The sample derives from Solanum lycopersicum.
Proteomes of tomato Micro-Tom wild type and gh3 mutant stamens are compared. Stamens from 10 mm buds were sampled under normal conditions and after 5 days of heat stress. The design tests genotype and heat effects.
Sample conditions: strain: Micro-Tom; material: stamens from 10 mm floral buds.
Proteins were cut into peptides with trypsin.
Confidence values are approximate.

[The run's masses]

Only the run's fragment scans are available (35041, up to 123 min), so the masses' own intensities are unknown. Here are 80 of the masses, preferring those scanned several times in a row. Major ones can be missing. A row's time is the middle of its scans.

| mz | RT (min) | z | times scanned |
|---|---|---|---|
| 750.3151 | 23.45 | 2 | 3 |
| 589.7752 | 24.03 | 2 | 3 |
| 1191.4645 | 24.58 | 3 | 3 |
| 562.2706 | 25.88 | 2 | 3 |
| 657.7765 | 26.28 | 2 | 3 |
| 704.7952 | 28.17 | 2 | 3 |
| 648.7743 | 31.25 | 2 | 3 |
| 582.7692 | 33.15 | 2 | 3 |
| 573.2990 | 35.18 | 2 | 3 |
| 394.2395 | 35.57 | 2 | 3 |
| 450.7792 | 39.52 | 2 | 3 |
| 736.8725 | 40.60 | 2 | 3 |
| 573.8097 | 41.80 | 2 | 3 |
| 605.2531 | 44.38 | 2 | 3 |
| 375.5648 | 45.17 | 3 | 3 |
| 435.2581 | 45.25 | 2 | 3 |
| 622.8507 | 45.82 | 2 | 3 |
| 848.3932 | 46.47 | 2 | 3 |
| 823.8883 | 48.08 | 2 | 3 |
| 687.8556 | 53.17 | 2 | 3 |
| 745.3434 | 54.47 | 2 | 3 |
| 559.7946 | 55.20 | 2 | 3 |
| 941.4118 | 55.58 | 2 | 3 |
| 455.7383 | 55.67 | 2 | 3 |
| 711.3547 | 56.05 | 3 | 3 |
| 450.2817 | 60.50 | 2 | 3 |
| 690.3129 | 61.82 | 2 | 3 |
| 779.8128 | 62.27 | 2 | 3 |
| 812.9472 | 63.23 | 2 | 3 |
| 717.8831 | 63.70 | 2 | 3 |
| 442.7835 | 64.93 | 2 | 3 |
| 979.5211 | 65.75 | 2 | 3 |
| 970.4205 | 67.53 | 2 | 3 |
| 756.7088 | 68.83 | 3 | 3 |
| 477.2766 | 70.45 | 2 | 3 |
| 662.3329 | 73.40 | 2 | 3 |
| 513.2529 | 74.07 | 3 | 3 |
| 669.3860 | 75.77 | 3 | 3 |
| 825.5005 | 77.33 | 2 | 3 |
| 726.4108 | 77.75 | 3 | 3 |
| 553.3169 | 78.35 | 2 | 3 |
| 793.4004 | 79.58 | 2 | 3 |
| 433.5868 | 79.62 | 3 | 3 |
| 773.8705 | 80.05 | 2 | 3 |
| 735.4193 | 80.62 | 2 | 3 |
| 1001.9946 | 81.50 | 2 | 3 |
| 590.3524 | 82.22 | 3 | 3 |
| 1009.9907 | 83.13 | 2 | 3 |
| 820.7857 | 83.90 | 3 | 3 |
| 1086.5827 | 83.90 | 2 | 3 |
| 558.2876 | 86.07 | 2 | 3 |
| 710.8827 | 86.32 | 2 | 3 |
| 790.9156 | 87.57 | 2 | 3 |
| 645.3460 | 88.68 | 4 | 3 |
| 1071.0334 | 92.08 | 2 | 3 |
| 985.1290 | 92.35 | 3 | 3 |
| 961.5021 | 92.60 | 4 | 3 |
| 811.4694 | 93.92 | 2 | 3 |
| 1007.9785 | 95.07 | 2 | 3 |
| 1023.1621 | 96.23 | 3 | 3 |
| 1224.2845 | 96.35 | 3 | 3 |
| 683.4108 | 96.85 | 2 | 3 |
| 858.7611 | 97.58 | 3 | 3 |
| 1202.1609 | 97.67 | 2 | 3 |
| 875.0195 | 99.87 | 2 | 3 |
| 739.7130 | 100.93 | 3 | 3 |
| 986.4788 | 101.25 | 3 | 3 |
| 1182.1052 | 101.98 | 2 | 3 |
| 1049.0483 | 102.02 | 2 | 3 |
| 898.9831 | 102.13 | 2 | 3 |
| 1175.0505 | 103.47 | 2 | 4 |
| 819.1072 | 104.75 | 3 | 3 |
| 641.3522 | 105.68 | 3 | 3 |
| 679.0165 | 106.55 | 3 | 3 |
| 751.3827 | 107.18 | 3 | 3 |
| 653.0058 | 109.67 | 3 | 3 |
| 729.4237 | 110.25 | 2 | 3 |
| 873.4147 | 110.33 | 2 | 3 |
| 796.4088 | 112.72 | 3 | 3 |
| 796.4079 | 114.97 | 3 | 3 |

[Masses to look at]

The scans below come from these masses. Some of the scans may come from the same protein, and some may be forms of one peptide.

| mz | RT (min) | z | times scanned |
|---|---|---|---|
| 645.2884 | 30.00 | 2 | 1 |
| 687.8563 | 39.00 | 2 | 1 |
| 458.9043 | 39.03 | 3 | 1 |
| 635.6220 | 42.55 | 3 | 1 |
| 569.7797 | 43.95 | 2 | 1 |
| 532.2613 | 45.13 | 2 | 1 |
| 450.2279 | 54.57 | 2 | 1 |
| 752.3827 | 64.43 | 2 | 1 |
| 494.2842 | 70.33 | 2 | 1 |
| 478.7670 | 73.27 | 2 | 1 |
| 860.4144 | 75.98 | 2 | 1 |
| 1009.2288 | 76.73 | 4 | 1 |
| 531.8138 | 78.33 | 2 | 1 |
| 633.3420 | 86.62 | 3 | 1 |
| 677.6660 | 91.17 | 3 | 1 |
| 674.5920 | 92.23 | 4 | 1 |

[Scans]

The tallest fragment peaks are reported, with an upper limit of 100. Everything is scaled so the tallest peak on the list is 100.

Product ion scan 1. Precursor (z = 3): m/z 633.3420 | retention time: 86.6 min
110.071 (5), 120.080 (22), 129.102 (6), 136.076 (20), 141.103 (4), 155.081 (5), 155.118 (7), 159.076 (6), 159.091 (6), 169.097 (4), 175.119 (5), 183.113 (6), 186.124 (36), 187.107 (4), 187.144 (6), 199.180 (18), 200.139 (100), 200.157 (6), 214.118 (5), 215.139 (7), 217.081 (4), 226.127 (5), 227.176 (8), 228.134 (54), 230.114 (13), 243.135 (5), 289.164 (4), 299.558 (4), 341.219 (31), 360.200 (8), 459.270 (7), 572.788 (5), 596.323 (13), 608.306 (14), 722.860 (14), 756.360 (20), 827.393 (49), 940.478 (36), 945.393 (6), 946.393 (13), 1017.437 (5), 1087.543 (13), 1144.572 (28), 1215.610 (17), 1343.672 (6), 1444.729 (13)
Fragment ions: 175.119 y1 +R | 289.164 y2 +N | 360.200 y3 +A | 459.270 y4 +V | 596.323 y5 +H | 756.360 y6 +C(+57.02) | 827.393 y7 +A | 940.478 y8 +I | 1087.543 y9 +F | 1144.572 y10 +G | 572.788 y10(2+) | 1215.610 y11 +A | 608.306 y11(2+) | 1343.672 y13 +GA | 1444.729 y14 +T | 722.860 y14(2+) | 228.134 b2 +NI | 341.219 b3 +L | 200.139 a2 | 159.076 internal TG | 187.144 internal IT-28 | 199.180 internal IL-28 | 215.139 internal IT | 227.176 internal IL | 230.114 internal TGA | 110.071 Imm-H | 120.080 Imm-F
Interpretation: NILITGAAGFIAC(+57.02)HVANR [0.99]
Source protein: UDP-glucose 4,6-dehydratase (A0A3Q7IBT3)

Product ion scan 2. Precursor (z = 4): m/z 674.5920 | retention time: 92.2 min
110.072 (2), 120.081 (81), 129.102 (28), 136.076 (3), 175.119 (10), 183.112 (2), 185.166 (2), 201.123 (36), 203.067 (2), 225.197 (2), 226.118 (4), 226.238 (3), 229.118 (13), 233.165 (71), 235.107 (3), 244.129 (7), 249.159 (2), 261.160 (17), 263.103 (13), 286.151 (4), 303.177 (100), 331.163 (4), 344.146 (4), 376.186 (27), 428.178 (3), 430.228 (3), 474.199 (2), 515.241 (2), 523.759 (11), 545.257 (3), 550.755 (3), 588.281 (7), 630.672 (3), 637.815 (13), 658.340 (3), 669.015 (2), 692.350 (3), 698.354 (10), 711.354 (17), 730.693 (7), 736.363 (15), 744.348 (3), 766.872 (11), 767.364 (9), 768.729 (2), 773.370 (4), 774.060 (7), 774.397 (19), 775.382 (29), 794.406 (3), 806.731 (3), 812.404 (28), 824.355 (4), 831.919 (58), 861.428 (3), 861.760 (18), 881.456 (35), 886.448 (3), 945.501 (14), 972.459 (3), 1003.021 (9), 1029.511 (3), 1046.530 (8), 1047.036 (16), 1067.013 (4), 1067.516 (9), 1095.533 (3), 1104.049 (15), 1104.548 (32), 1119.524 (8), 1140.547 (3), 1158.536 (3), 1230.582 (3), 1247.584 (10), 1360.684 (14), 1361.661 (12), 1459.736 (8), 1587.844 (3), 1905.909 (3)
Fragment ions: 175.119 y1 +R | 303.177 y2 +Q | 523.759 y8(2+) | 588.281 y9(2+) +E | 637.815 y10(2+) +V | 711.354 y11(2+) +F | 775.382 y12(2+) +Q | 831.919 y13(2+) +I | 881.456 y14(2+) +V | 945.501 y15(2+) +K | 630.672 y15(3+) | 1003.021 y16(2+) +D | 669.015 y16(3+) | 1104.049 y18(2+) +DS | 736.363 y18(3+) | 774.060 y19(3+) +I | 812.404 y20(3+) +D | 861.428 y21(3+) +F | 261.160 b2 +LF | 376.186 b3 +D | 286.151 y2-17 | 515.241 y8-17(2+) | 1158.536 y9-17 | 766.872 y12-17(2+) | 1095.533 y18-17(2+) | 233.165 a2 | 201.123 internal DI-28 | 203.067 internal DS | 229.118 internal DI | 235.107 internal FD-28 | 244.129 internal DK | 263.103 internal FD | 331.163 internal SDK | 344.146 internal DID | 430.228 internal SDKV | 474.199 internal PFND | 120.081 Imm-F | 774.397 y19(3+) M+1 | 1104.548 y18(2+) M+1
Interpretation: LFDIDSDKVIQFVENRPFNDQR [0.99]
Source protein: UDP-glucose 4,6-dehydratase (A0A3Q7IBT3)

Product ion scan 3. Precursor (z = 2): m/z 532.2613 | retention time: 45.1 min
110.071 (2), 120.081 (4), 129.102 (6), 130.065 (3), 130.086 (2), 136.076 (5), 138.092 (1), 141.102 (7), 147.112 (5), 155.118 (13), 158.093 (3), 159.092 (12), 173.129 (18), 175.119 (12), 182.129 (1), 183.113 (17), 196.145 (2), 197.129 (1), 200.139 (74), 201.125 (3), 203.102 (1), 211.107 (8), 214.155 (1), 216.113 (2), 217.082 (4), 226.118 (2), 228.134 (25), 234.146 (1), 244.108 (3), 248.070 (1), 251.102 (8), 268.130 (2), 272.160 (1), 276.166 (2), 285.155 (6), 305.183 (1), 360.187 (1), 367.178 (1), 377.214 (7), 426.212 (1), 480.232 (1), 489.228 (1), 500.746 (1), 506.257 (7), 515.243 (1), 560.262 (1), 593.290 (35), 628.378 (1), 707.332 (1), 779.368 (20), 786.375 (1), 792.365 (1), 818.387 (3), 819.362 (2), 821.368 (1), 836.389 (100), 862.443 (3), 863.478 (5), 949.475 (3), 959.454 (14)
Fragment ions: 175.119 y1 +R | 276.166 y2 +T | 377.214 y3 +T | 506.257 y4 +E | 593.290 y5 +S | 779.368 y6 +W | 836.389 y7 +G | 949.475 y8 +L | 228.134 b2 +NL | 285.155 b3 +G | 158.093 y1-17 | 360.187 y3-17 | 489.228 y4-17 | 818.387 y7-18 | 819.362 y7-17 | 211.107 b2-17 | 268.130 b3-17 | 200.139 a2 | 203.102 internal TT | 216.113 internal GW-28 | 217.082 internal SE | 244.108 internal GW | 159.092 Imm-W
Interpretation: NLGWSETTR [0.99]
Source protein: UDP-glucose 4,6-dehydratase (A0A3Q7IBT3)

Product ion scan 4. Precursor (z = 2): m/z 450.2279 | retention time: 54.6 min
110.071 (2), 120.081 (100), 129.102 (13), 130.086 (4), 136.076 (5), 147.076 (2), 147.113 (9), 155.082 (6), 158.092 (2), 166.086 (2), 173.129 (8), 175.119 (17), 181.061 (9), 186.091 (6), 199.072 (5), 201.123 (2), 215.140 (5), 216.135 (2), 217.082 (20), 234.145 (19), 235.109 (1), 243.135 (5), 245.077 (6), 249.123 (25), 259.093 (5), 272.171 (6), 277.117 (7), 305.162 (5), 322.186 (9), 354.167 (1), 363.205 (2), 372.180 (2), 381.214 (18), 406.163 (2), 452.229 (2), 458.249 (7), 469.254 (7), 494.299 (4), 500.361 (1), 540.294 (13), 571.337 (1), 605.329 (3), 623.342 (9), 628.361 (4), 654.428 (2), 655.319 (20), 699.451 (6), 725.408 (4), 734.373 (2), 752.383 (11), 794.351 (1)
Fragment ions: 147.113 y1 +K | 234.145 y2 +S | 381.214 y3 +F | 494.299 y4 +I | 623.342 y5 +E | 752.383 y6 +E | 277.117 b2 +FE | 406.163 b3 +E | 129.102 y1-18 | 130.086 y1-17 | 216.135 y2-18 | 363.205 y3-18 | 605.329 y5-18 | 734.373 y6-18 | 249.123 a2 | 215.140 internal EI-28 | 235.109 internal FS | 243.135 internal EI | 259.093 internal EE | 354.167 internal EEI-18 | 372.180 internal EEI | 120.081 Imm-F
Interpretation: FEEIFSK [0.99]
Source protein: UBC core domain-containing protein (A0A3Q7FVV8)

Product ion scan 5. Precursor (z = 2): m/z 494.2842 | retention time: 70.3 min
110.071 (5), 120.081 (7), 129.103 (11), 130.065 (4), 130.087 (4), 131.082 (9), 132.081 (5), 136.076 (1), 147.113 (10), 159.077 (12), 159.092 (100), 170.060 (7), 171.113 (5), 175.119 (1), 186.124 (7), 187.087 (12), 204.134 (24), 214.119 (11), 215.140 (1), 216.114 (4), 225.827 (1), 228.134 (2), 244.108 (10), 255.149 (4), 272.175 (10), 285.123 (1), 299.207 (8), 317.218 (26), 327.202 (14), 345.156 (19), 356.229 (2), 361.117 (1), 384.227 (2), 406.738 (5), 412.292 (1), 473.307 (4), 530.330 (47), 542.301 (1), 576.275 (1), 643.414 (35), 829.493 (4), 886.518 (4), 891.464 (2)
Fragment ions: 147.113 y1 +K | 204.134 y2 +G | 317.218 y3 +L | 473.307 y5 +GV | 530.330 y6 +G | 643.414 y7 +I | 829.493 y8 +W | 886.518 y9 +G | 159.077 b2 +TG | 345.156 b3 +W | 129.103 y1-18 | 130.087 y1-17 | 186.124 y2-18 | 299.207 y3-18 | 406.738 y8-17(2+) | 131.082 a2 | 171.113 internal IG | 214.119 internal GGV | 216.114 internal GW-28 | 228.134 internal IGG | 244.108 internal GW | 327.202 internal IGGV | 159.092 Imm-W
Interpretation: TGWIGGVLGK [0.99]
Source protein: UDP-glucose 4,6-dehydratase (A0A3Q7IBT3)

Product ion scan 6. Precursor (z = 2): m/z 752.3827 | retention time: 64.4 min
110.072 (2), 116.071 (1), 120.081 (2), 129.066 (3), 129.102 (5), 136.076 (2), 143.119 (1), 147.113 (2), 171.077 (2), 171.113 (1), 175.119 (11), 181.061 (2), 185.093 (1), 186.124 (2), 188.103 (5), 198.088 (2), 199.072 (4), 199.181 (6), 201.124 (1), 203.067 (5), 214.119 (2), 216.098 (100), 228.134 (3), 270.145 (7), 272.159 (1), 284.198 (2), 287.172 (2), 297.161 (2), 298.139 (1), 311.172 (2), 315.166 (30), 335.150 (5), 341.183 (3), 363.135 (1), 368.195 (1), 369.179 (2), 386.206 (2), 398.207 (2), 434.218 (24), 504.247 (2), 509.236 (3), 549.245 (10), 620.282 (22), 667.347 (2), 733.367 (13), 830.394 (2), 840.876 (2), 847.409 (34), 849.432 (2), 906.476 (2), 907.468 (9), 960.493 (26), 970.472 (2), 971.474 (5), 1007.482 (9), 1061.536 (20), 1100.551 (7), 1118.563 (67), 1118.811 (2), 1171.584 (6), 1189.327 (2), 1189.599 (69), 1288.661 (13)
Fragment ions: 175.119 y1 +R | 335.150 y2 +C(+57.02) | 434.218 y3 +V | 549.245 y4 +D | 620.282 y5 +A | 733.367 y6 +L | 847.409 y7 +N | 960.493 y8 +L | 1061.536 y9 +T | 1118.563 y10 +G | 1189.599 y11 +A | 1288.661 y12 +V | 216.098 b2 +TN | 315.166 b3 +V | 386.206 b4 +A | 1100.551 y10-18 | 1171.584 y11-18 | 198.088 b2-18 | 199.072 b2-17 | 298.139 b3-17 | 368.195 b4-18 | 369.179 b4-17 | 188.103 a2 | 287.172 a3 | 129.066 internal AG | 143.119 internal VA-28 | 171.113 internal VA | 186.124 internal NV-28 | 214.119 internal NV | 228.134 internal LN | 272.159 internal GTL
Interpretation: TNVAGTLNLADVC(+57.02)R [0.99]
Source protein: UDP-glucose 4,6-dehydratase (A0A3Q7IBT3)

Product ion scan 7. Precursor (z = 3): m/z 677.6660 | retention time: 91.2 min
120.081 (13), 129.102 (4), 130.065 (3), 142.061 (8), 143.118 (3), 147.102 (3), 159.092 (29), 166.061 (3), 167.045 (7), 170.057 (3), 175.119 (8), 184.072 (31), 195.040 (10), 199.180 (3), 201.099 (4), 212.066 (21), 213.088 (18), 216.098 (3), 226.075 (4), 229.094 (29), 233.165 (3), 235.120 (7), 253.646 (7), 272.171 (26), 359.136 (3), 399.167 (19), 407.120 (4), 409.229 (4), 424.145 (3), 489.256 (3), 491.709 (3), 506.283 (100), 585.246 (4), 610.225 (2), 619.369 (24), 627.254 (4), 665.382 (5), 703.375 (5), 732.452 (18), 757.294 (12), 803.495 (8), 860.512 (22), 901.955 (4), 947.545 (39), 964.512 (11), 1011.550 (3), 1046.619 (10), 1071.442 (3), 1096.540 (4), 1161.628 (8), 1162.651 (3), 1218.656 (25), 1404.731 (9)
Fragment ions: 175.119 y1 +R | 272.171 y2 +P | 409.229 y3 +H | 506.283 y4 +P | 253.646 y4(2+) | 619.369 y5 +L | 732.452 y6 +L | 803.495 y7 +A | 860.512 y8 +G | 947.545 y9 +S | 1046.619 y10 +V | 1161.628 y11 +D | 1218.656 y12 +G | 1404.731 y13 +W | 901.955 y16(2+) +PDW | 229.094 b2 +NN | 627.254 b5 +PDW | 489.256 y4-17 | 212.066 b2-17 | 424.145 b4-17 | 610.225 b5-17 | 201.099 a2 | 213.088 internal PD | 216.098 internal SGA | 235.120 internal PH | 359.136 internal WGD | 399.167 internal PDW | 585.246 internal PDWW | 757.294 internal PDWWGD | 159.092 Imm-W
Interpretation: NNPDWWGDVSGALLPHPR [0.99]
Source protein: UDP-glucose 4,6-dehydratase (A0A3Q7IBT3)

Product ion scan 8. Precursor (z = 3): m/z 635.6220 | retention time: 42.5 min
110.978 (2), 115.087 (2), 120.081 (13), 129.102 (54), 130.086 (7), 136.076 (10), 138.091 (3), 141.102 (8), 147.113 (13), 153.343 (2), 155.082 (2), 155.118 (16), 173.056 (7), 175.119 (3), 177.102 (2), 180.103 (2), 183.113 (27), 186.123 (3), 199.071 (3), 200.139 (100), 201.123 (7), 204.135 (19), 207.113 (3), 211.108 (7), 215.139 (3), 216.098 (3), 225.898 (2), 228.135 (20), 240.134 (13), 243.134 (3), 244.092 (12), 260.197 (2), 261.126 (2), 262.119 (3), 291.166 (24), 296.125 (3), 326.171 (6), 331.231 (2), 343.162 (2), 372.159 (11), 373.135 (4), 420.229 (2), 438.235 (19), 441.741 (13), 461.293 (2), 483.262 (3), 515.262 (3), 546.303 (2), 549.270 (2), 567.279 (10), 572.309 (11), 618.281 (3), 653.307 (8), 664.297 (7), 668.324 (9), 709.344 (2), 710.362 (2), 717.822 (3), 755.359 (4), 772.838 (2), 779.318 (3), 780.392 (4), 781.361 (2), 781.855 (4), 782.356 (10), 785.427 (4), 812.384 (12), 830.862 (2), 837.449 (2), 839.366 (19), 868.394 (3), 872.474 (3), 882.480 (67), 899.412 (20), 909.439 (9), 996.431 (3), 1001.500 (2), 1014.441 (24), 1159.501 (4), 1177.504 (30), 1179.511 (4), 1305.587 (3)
Fragment ions: 147.113 y1 +K | 204.135 y2 +G | 291.166 y3 +S | 438.235 y4 +F | 567.279 y5 +E | 668.324 y6 +T | 755.359 y7 +S | 812.384 y8 +G | 899.412 y9 +S | 1014.441 y10 +D | 1177.504 y11 +Y | 1305.587 y12 +K | 653.307 y12(2+) | 717.822 y13(2+) +E | 781.855 y15(2+) +GA | 839.366 y16(2+) +D | 228.135 b2 +NL | 343.162 b3 +D | 129.102 y1-18 | 130.086 y1-17 | 186.123 y2-18 | 420.229 y4-18 | 549.270 y5-18 | 996.431 y10-18 | 1159.501 y11-18 | 830.862 y16-17(2+) | 211.108 b2-17 | 200.139 a2 | 173.056 internal DG | 244.092 internal DGA | 373.135 internal DGAE | 120.081 Imm-F | 136.076 Imm-Y
Interpretation: NLDGAEKYDSGSTEFSGK [0.99]
Source protein: UDP-glucose 4,6-dehydratase (A0A3Q7IBT3)

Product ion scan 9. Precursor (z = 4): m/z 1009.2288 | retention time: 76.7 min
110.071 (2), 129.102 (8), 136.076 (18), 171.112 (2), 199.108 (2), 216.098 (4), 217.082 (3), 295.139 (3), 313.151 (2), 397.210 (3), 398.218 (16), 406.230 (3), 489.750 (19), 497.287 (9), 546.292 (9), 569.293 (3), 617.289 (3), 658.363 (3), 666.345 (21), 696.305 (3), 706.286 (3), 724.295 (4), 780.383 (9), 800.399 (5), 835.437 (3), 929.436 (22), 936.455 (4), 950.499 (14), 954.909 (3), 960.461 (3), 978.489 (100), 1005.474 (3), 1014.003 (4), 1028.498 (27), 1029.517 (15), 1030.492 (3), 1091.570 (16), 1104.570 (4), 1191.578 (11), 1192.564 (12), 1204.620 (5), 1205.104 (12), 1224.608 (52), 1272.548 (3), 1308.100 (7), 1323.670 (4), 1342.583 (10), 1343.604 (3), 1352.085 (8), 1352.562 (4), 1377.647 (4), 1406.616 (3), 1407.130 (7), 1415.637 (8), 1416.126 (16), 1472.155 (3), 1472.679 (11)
Fragment ions: 406.230 y4 | 569.293 y5 +Y | 666.345 y6 +P | 780.383 y7 +N | 978.489 y9 +PT | 489.750 y9(2+) | 1091.570 y10 +L | 546.292 y10(2+) | 1014.003 y19(2+) | 398.218 b3 +FIH | 497.287 b4 +V | 800.399 b7 +STD | 929.436 b8 +E | 1028.498 b9 +V | 1191.578 b10 +Y | 1377.647 b12 +GE | 954.909 b17(2+) | 1272.548 b23(2+) | 1308.100 b24(2+) +A | 1415.637 b26(2+) +SQ | 1472.155 b27(2+) +L | 129.102 y1-18 | 960.461 y9-18 | 1342.583 b25-18(2+) | 1406.616 b26-18(2+) | 1407.130 b26-17(2+) | 171.112 internal AV | 199.108 internal PT | 216.098 internal SQ | 217.082 internal TD | 295.139 internal PTN-18 | 313.151 internal PTN | 110.071 Imm-H | 136.076 Imm-Y
Interpretation: FIHVSTDEVYGETDEDAVVGNHEASQLLPTNPYSATK [0.99]
Source protein: UDP-glucose 4,6-dehydratase (A0A3Q7IBT3)

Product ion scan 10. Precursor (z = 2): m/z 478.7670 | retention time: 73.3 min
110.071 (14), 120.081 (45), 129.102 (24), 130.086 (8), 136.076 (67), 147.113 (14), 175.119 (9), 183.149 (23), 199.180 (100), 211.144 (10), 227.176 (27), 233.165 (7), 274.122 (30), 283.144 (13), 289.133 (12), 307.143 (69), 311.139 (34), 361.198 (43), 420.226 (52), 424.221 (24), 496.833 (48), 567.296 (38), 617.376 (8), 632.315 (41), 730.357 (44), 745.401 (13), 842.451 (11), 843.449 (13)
Fragment ions: 147.113 y1 +K | 307.143 y2 +C(+57.02) | 420.226 y3 +L | 567.296 y4 +F | 730.357 y5 +Y | 843.449 y6 +L | 227.176 b2 +IL | 129.102 y1-18 | 130.086 y1-17 | 289.133 y2-18 | 199.180 a2 | 274.122 internal LC(+57.02) | 283.144 internal YF-28 | 311.139 internal YF | 424.221 internal LYF | 120.081 Imm-F | 136.076 Imm-Y
Interpretation: ILYFLC(+57.02)K [0.99]
Source protein: UBC core domain-containing protein (A0A3Q7FVV8)

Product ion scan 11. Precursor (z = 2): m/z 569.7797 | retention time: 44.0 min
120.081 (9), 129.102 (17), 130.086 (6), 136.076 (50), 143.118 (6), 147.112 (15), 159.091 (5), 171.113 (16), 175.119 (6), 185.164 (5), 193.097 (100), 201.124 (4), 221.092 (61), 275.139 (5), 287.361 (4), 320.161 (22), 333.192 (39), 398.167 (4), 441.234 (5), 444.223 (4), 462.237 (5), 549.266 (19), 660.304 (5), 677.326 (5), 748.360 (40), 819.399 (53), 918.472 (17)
Fragment ions: 147.112 y1 +K | 333.192 y2 +W | 549.266 y4 +SE | 748.360 y6 +AQ | 819.399 y7 +A | 918.472 y8 +V | 221.092 b2 +GY | 320.161 b3 +V | 462.237 b5 +AA | 677.326 b7 +QS | 129.102 y1-18 | 130.086 y1-17 | 444.223 b5-18 | 660.304 b7-17 | 193.097 a2 | 143.118 internal VA-28 | 171.113 internal VA | 136.076 Imm-Y | 159.091 Imm-W
Interpretation: GYVAAQSEWK [0.99]
Source protein: UBC core domain-containing protein (A0A3Q7FVV8)

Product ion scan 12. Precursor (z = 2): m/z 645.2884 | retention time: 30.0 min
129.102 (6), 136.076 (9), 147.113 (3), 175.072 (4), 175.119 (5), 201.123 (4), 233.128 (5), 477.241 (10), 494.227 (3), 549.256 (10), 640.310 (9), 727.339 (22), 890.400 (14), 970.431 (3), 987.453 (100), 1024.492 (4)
Fragment ions: 175.119 y1 +R | 477.241 y4 +STN | 640.310 y5 +Y | 727.339 y6 +S | 890.400 y7 +Y | 987.453 y8 +P | 494.227 y8(2+) | 175.072 b2 +SS | 970.431 y8-17 | 549.256 y9-18(2+) | 136.076 Imm-Y
Interpretation: SSQPYSYSTNR [0.99]
Source protein: Uncharacterized protein (A0A3Q7JD91)

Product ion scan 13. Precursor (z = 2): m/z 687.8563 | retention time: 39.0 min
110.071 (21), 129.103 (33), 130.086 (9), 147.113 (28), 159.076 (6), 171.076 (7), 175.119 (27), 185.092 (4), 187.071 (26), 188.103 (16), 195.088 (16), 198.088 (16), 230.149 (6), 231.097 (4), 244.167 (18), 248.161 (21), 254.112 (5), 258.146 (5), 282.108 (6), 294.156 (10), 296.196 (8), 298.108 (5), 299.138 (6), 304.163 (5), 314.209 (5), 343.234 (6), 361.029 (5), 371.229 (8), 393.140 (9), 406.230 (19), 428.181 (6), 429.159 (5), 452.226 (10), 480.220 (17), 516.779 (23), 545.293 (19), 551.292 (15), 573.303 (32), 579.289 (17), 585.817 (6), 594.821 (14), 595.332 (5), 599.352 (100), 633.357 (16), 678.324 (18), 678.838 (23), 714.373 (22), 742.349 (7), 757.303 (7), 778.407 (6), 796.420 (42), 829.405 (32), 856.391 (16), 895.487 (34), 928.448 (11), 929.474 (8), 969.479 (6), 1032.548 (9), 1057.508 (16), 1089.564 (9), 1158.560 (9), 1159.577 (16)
Fragment ions: 147.113 y1 +K | 248.161 y2 +T | 406.230 y4 +GT | 633.357 y6 +NI | 796.420 y7 +Y | 895.487 y8 +V | 1032.548 y9 +H | 516.779 y9(2+) | 1089.564 y10 +G | 545.293 y10(2+) | 594.821 y11(2+) +V | 187.071 b2 +GE | 480.220 b5 +VGH | 579.289 b6 +V | 742.349 b7 +Y | 856.391 b8 +N | 969.479 b9 +I | 129.103 y1-18 | 130.086 y1-17 | 230.149 y2-18 | 778.407 y7-18 | 585.817 y11-18(2+) | 159.076 a2 | 258.146 a3 | 452.226 a5 | 551.292 a6 | 195.088 internal GH | 294.156 internal VGH | 110.071 Imm-H
Interpretation: GEVGHVYNIGTTK [0.99]
Source protein: UDP-glucose 4,6-dehydratase (A0A3Q7IBT3)
Probable second peptide in the scan: QSTEVDDPVVER/2 at m/z 687.33, with 175.119 y1 | 304.163 y2 | 599.352 y5 | 714.373 y6 | 829.405 y7 | 1158.560 y10

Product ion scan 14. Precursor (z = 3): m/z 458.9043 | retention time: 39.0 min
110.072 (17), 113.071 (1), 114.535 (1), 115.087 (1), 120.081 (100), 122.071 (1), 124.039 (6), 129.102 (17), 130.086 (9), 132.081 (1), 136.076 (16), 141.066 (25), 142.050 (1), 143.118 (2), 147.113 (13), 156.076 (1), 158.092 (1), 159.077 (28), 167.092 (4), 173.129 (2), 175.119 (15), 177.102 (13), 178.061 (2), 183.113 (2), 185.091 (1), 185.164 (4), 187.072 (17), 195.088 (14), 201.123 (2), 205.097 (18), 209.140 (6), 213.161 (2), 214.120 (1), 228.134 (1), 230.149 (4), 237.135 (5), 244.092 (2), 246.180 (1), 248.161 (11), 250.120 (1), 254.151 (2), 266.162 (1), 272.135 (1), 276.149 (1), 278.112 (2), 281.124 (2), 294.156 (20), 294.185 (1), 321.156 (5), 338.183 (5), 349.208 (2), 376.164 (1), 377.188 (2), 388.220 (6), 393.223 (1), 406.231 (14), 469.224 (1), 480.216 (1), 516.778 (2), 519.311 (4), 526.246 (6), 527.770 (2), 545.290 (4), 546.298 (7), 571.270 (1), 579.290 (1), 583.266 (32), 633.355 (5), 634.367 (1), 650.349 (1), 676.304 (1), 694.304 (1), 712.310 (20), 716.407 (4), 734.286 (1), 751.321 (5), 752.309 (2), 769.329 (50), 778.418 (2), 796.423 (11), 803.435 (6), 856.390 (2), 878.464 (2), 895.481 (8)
The same neutral mass as scan 13, in a different charge state and at about the same time. Recurring here: scan 13's y1, y2, y4, y6, y7, y8, y9(2+) and y10(2+).
Fragment ions: 147.113 y1 +K | 248.161 y2 +T | 349.208 y3 +T | 406.231 y4 +G | 519.311 y5 +I | 633.355 y6 +N | 796.423 y7 +Y | 895.481 y8 +V | 516.778 y9(2+) +H | 545.290 y10(2+) +G | 187.072 b2 +GE | 480.216 b5 +VGH | 579.290 b6 +V | 856.390 b8 +YN | 129.102 y1-18 | 130.086 y1-17 | 230.149 y2-18 | 388.220 y4-18 | 778.418 y7-18 | 878.464 y8-17 | 650.349 y12-18(2+) | 159.077 a2 | 294.156 internal VGH | 393.223 internal VGHV | 110.072 Imm-H | 136.076 Imm-Y
Interpretation: GEVGHVYNIGTTK [0.99]
Source protein: UDP-glucose 4,6-dehydratase (A0A3Q7IBT3)

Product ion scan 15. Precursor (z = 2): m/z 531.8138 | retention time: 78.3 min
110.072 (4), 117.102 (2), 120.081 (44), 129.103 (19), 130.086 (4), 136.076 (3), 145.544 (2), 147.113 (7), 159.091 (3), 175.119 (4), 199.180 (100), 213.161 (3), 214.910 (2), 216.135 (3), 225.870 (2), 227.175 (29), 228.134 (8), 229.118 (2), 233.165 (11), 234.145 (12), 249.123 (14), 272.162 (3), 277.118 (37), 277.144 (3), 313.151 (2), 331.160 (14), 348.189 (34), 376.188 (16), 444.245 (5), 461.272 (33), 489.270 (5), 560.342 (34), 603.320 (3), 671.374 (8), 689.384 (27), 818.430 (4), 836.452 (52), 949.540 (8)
Fragment ions: 147.113 y1 +K | 234.145 y2 +S | 348.189 y3 +N | 461.272 y4 +L | 560.342 y5 +V | 689.384 y6 +E | 836.452 y7 +F | 949.540 y8 +L | 227.175 b2 +LL | 129.103 y1-18 | 130.086 y1-17 | 216.135 y2-18 | 331.160 y3-17 | 444.245 y4-17 | 272.162 y5-17(2+) | 671.374 y6-18 | 199.180 a2 | 213.161 internal VL | 228.134 internal LN | 229.118 internal EV | 249.123 internal FE-28 | 277.118 internal FE | 376.188 internal FEV | 489.270 internal LFEV | 120.081 Imm-F
Interpretation: LLFEVLNSK [0.99]
Source protein: AIR12 DOMON domain-containing protein (A0A3Q7H1J8)

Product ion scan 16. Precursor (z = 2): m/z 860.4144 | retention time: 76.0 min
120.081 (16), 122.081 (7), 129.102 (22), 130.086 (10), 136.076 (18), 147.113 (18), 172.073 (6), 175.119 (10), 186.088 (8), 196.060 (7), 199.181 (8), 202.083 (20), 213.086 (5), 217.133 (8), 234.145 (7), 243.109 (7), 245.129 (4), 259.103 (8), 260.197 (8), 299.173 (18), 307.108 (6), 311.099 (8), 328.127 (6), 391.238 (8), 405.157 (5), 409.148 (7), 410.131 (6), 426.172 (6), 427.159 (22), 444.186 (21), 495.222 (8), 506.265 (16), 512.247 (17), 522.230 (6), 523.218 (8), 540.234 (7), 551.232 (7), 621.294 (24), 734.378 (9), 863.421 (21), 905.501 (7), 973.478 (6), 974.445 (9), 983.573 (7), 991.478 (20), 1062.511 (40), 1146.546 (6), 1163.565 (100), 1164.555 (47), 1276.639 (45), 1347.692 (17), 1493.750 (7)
Fragment ions: 147.113 y1 +K | 260.197 y2 +L | 391.238 y3 +M | 506.265 y4 +D | 621.294 y5 +D | 734.378 y6 +L | 863.421 y7 +E | 991.478 y8 +Q | 1062.511 y9 +A | 1163.565 y10 +T | 1276.639 y11 +L | 1347.692 y12 +A | 202.083 b2 +SN | 259.103 b3 +G | 444.186 b5 +NA | 129.102 y1-18 | 130.086 y1-17 | 973.478 y8-18 | 974.445 y8-17 | 1146.546 y10-17 | 426.172 b5-18 | 427.159 b5-17 | 540.234 b6-17 | 172.073 internal NG | 186.088 internal NA | 243.109 internal GNA | 299.173 internal NAL
Interpretation: SNGNALTAQELDDMLK [0.99]
Source protein: UBC core domain-containing protein (A0A3Q7FVV8)

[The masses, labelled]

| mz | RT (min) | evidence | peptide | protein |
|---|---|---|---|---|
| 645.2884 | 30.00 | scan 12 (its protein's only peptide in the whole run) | SSQPYSYSTNR | Uncharacterized protein (A0A3Q7JD91) (rests on one peptide) |
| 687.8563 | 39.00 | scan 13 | GEVGHVYNIGTTK | UDP-glucose 4,6-dehydratase (A0A3Q7IBT3) |
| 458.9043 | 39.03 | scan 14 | GEVGHVYNIGTTK | UDP-glucose 4,6-dehydratase (A0A3Q7IBT3) |
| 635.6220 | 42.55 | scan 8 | NLDGAEKYDSGSTEFSGK | UDP-glucose 4,6-dehydratase (A0A3Q7IBT3) |
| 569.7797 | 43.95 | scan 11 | GYVAAQSEWK | UBC core domain-containing protein (A0A3Q7FVV8) |
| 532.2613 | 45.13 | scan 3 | NLGWSETTR | UDP-glucose 4,6-dehydratase (A0A3Q7IBT3) |
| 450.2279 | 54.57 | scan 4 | FEEIFSK | UBC core domain-containing protein (A0A3Q7FVV8) |
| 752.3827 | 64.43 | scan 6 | TNVAGTLNLADVC(+57.02)R | UDP-glucose 4,6-dehydratase (A0A3Q7IBT3) |
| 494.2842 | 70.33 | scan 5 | TGWIGGVLGK | UDP-glucose 4,6-dehydratase (A0A3Q7IBT3) |
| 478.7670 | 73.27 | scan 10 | ILYFLC(+57.02)K | UBC core domain-containing protein (A0A3Q7FVV8) |
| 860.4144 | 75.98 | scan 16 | SNGNALTAQELDDMLK | UBC core domain-containing protein (A0A3Q7FVV8) |
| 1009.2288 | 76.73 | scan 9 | FIHVSTDEVYGETDEDAVVGNHEASQLLPTNPYSATK | UDP-glucose 4,6-dehydratase (A0A3Q7IBT3) |
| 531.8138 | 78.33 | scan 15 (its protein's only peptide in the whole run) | LLFEVLNSK | AIR12 DOMON domain-containing protein (A0A3Q7H1J8) (rests on one peptide) |
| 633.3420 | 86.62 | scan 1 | NILITGAAGFIAC(+57.02)HVANR | UDP-glucose 4,6-dehydratase (A0A3Q7IBT3) |
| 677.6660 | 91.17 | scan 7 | NNPDWWGDVSGALLPHPR | UDP-glucose 4,6-dehydratase (A0A3Q7IBT3) |
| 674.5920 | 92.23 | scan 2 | LFDIDSDKVIQFVENRPFNDQR | UDP-glucose 4,6-dehydratase (A0A3Q7IBT3) |

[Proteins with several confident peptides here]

- Scans 1, 2, 3, 5, 6, 7, 8, 9, 13 and 14: 9 peptides of UDP-glucose 4,6-dehydratase (A0A3Q7IBT3). These scans cover residues 201-218, 320-356, 435-447, 461-482, 492-500, 514-531, 542-559, 589-598 and 657-670 of its 867 residues.
- Scans 4, 10, 11 and 16: 4 peptides of UBC core domain-containing protein (A0A3Q7FVV8). These scans cover residues 225-231, 235-250 and 260-276 of its 309 residues.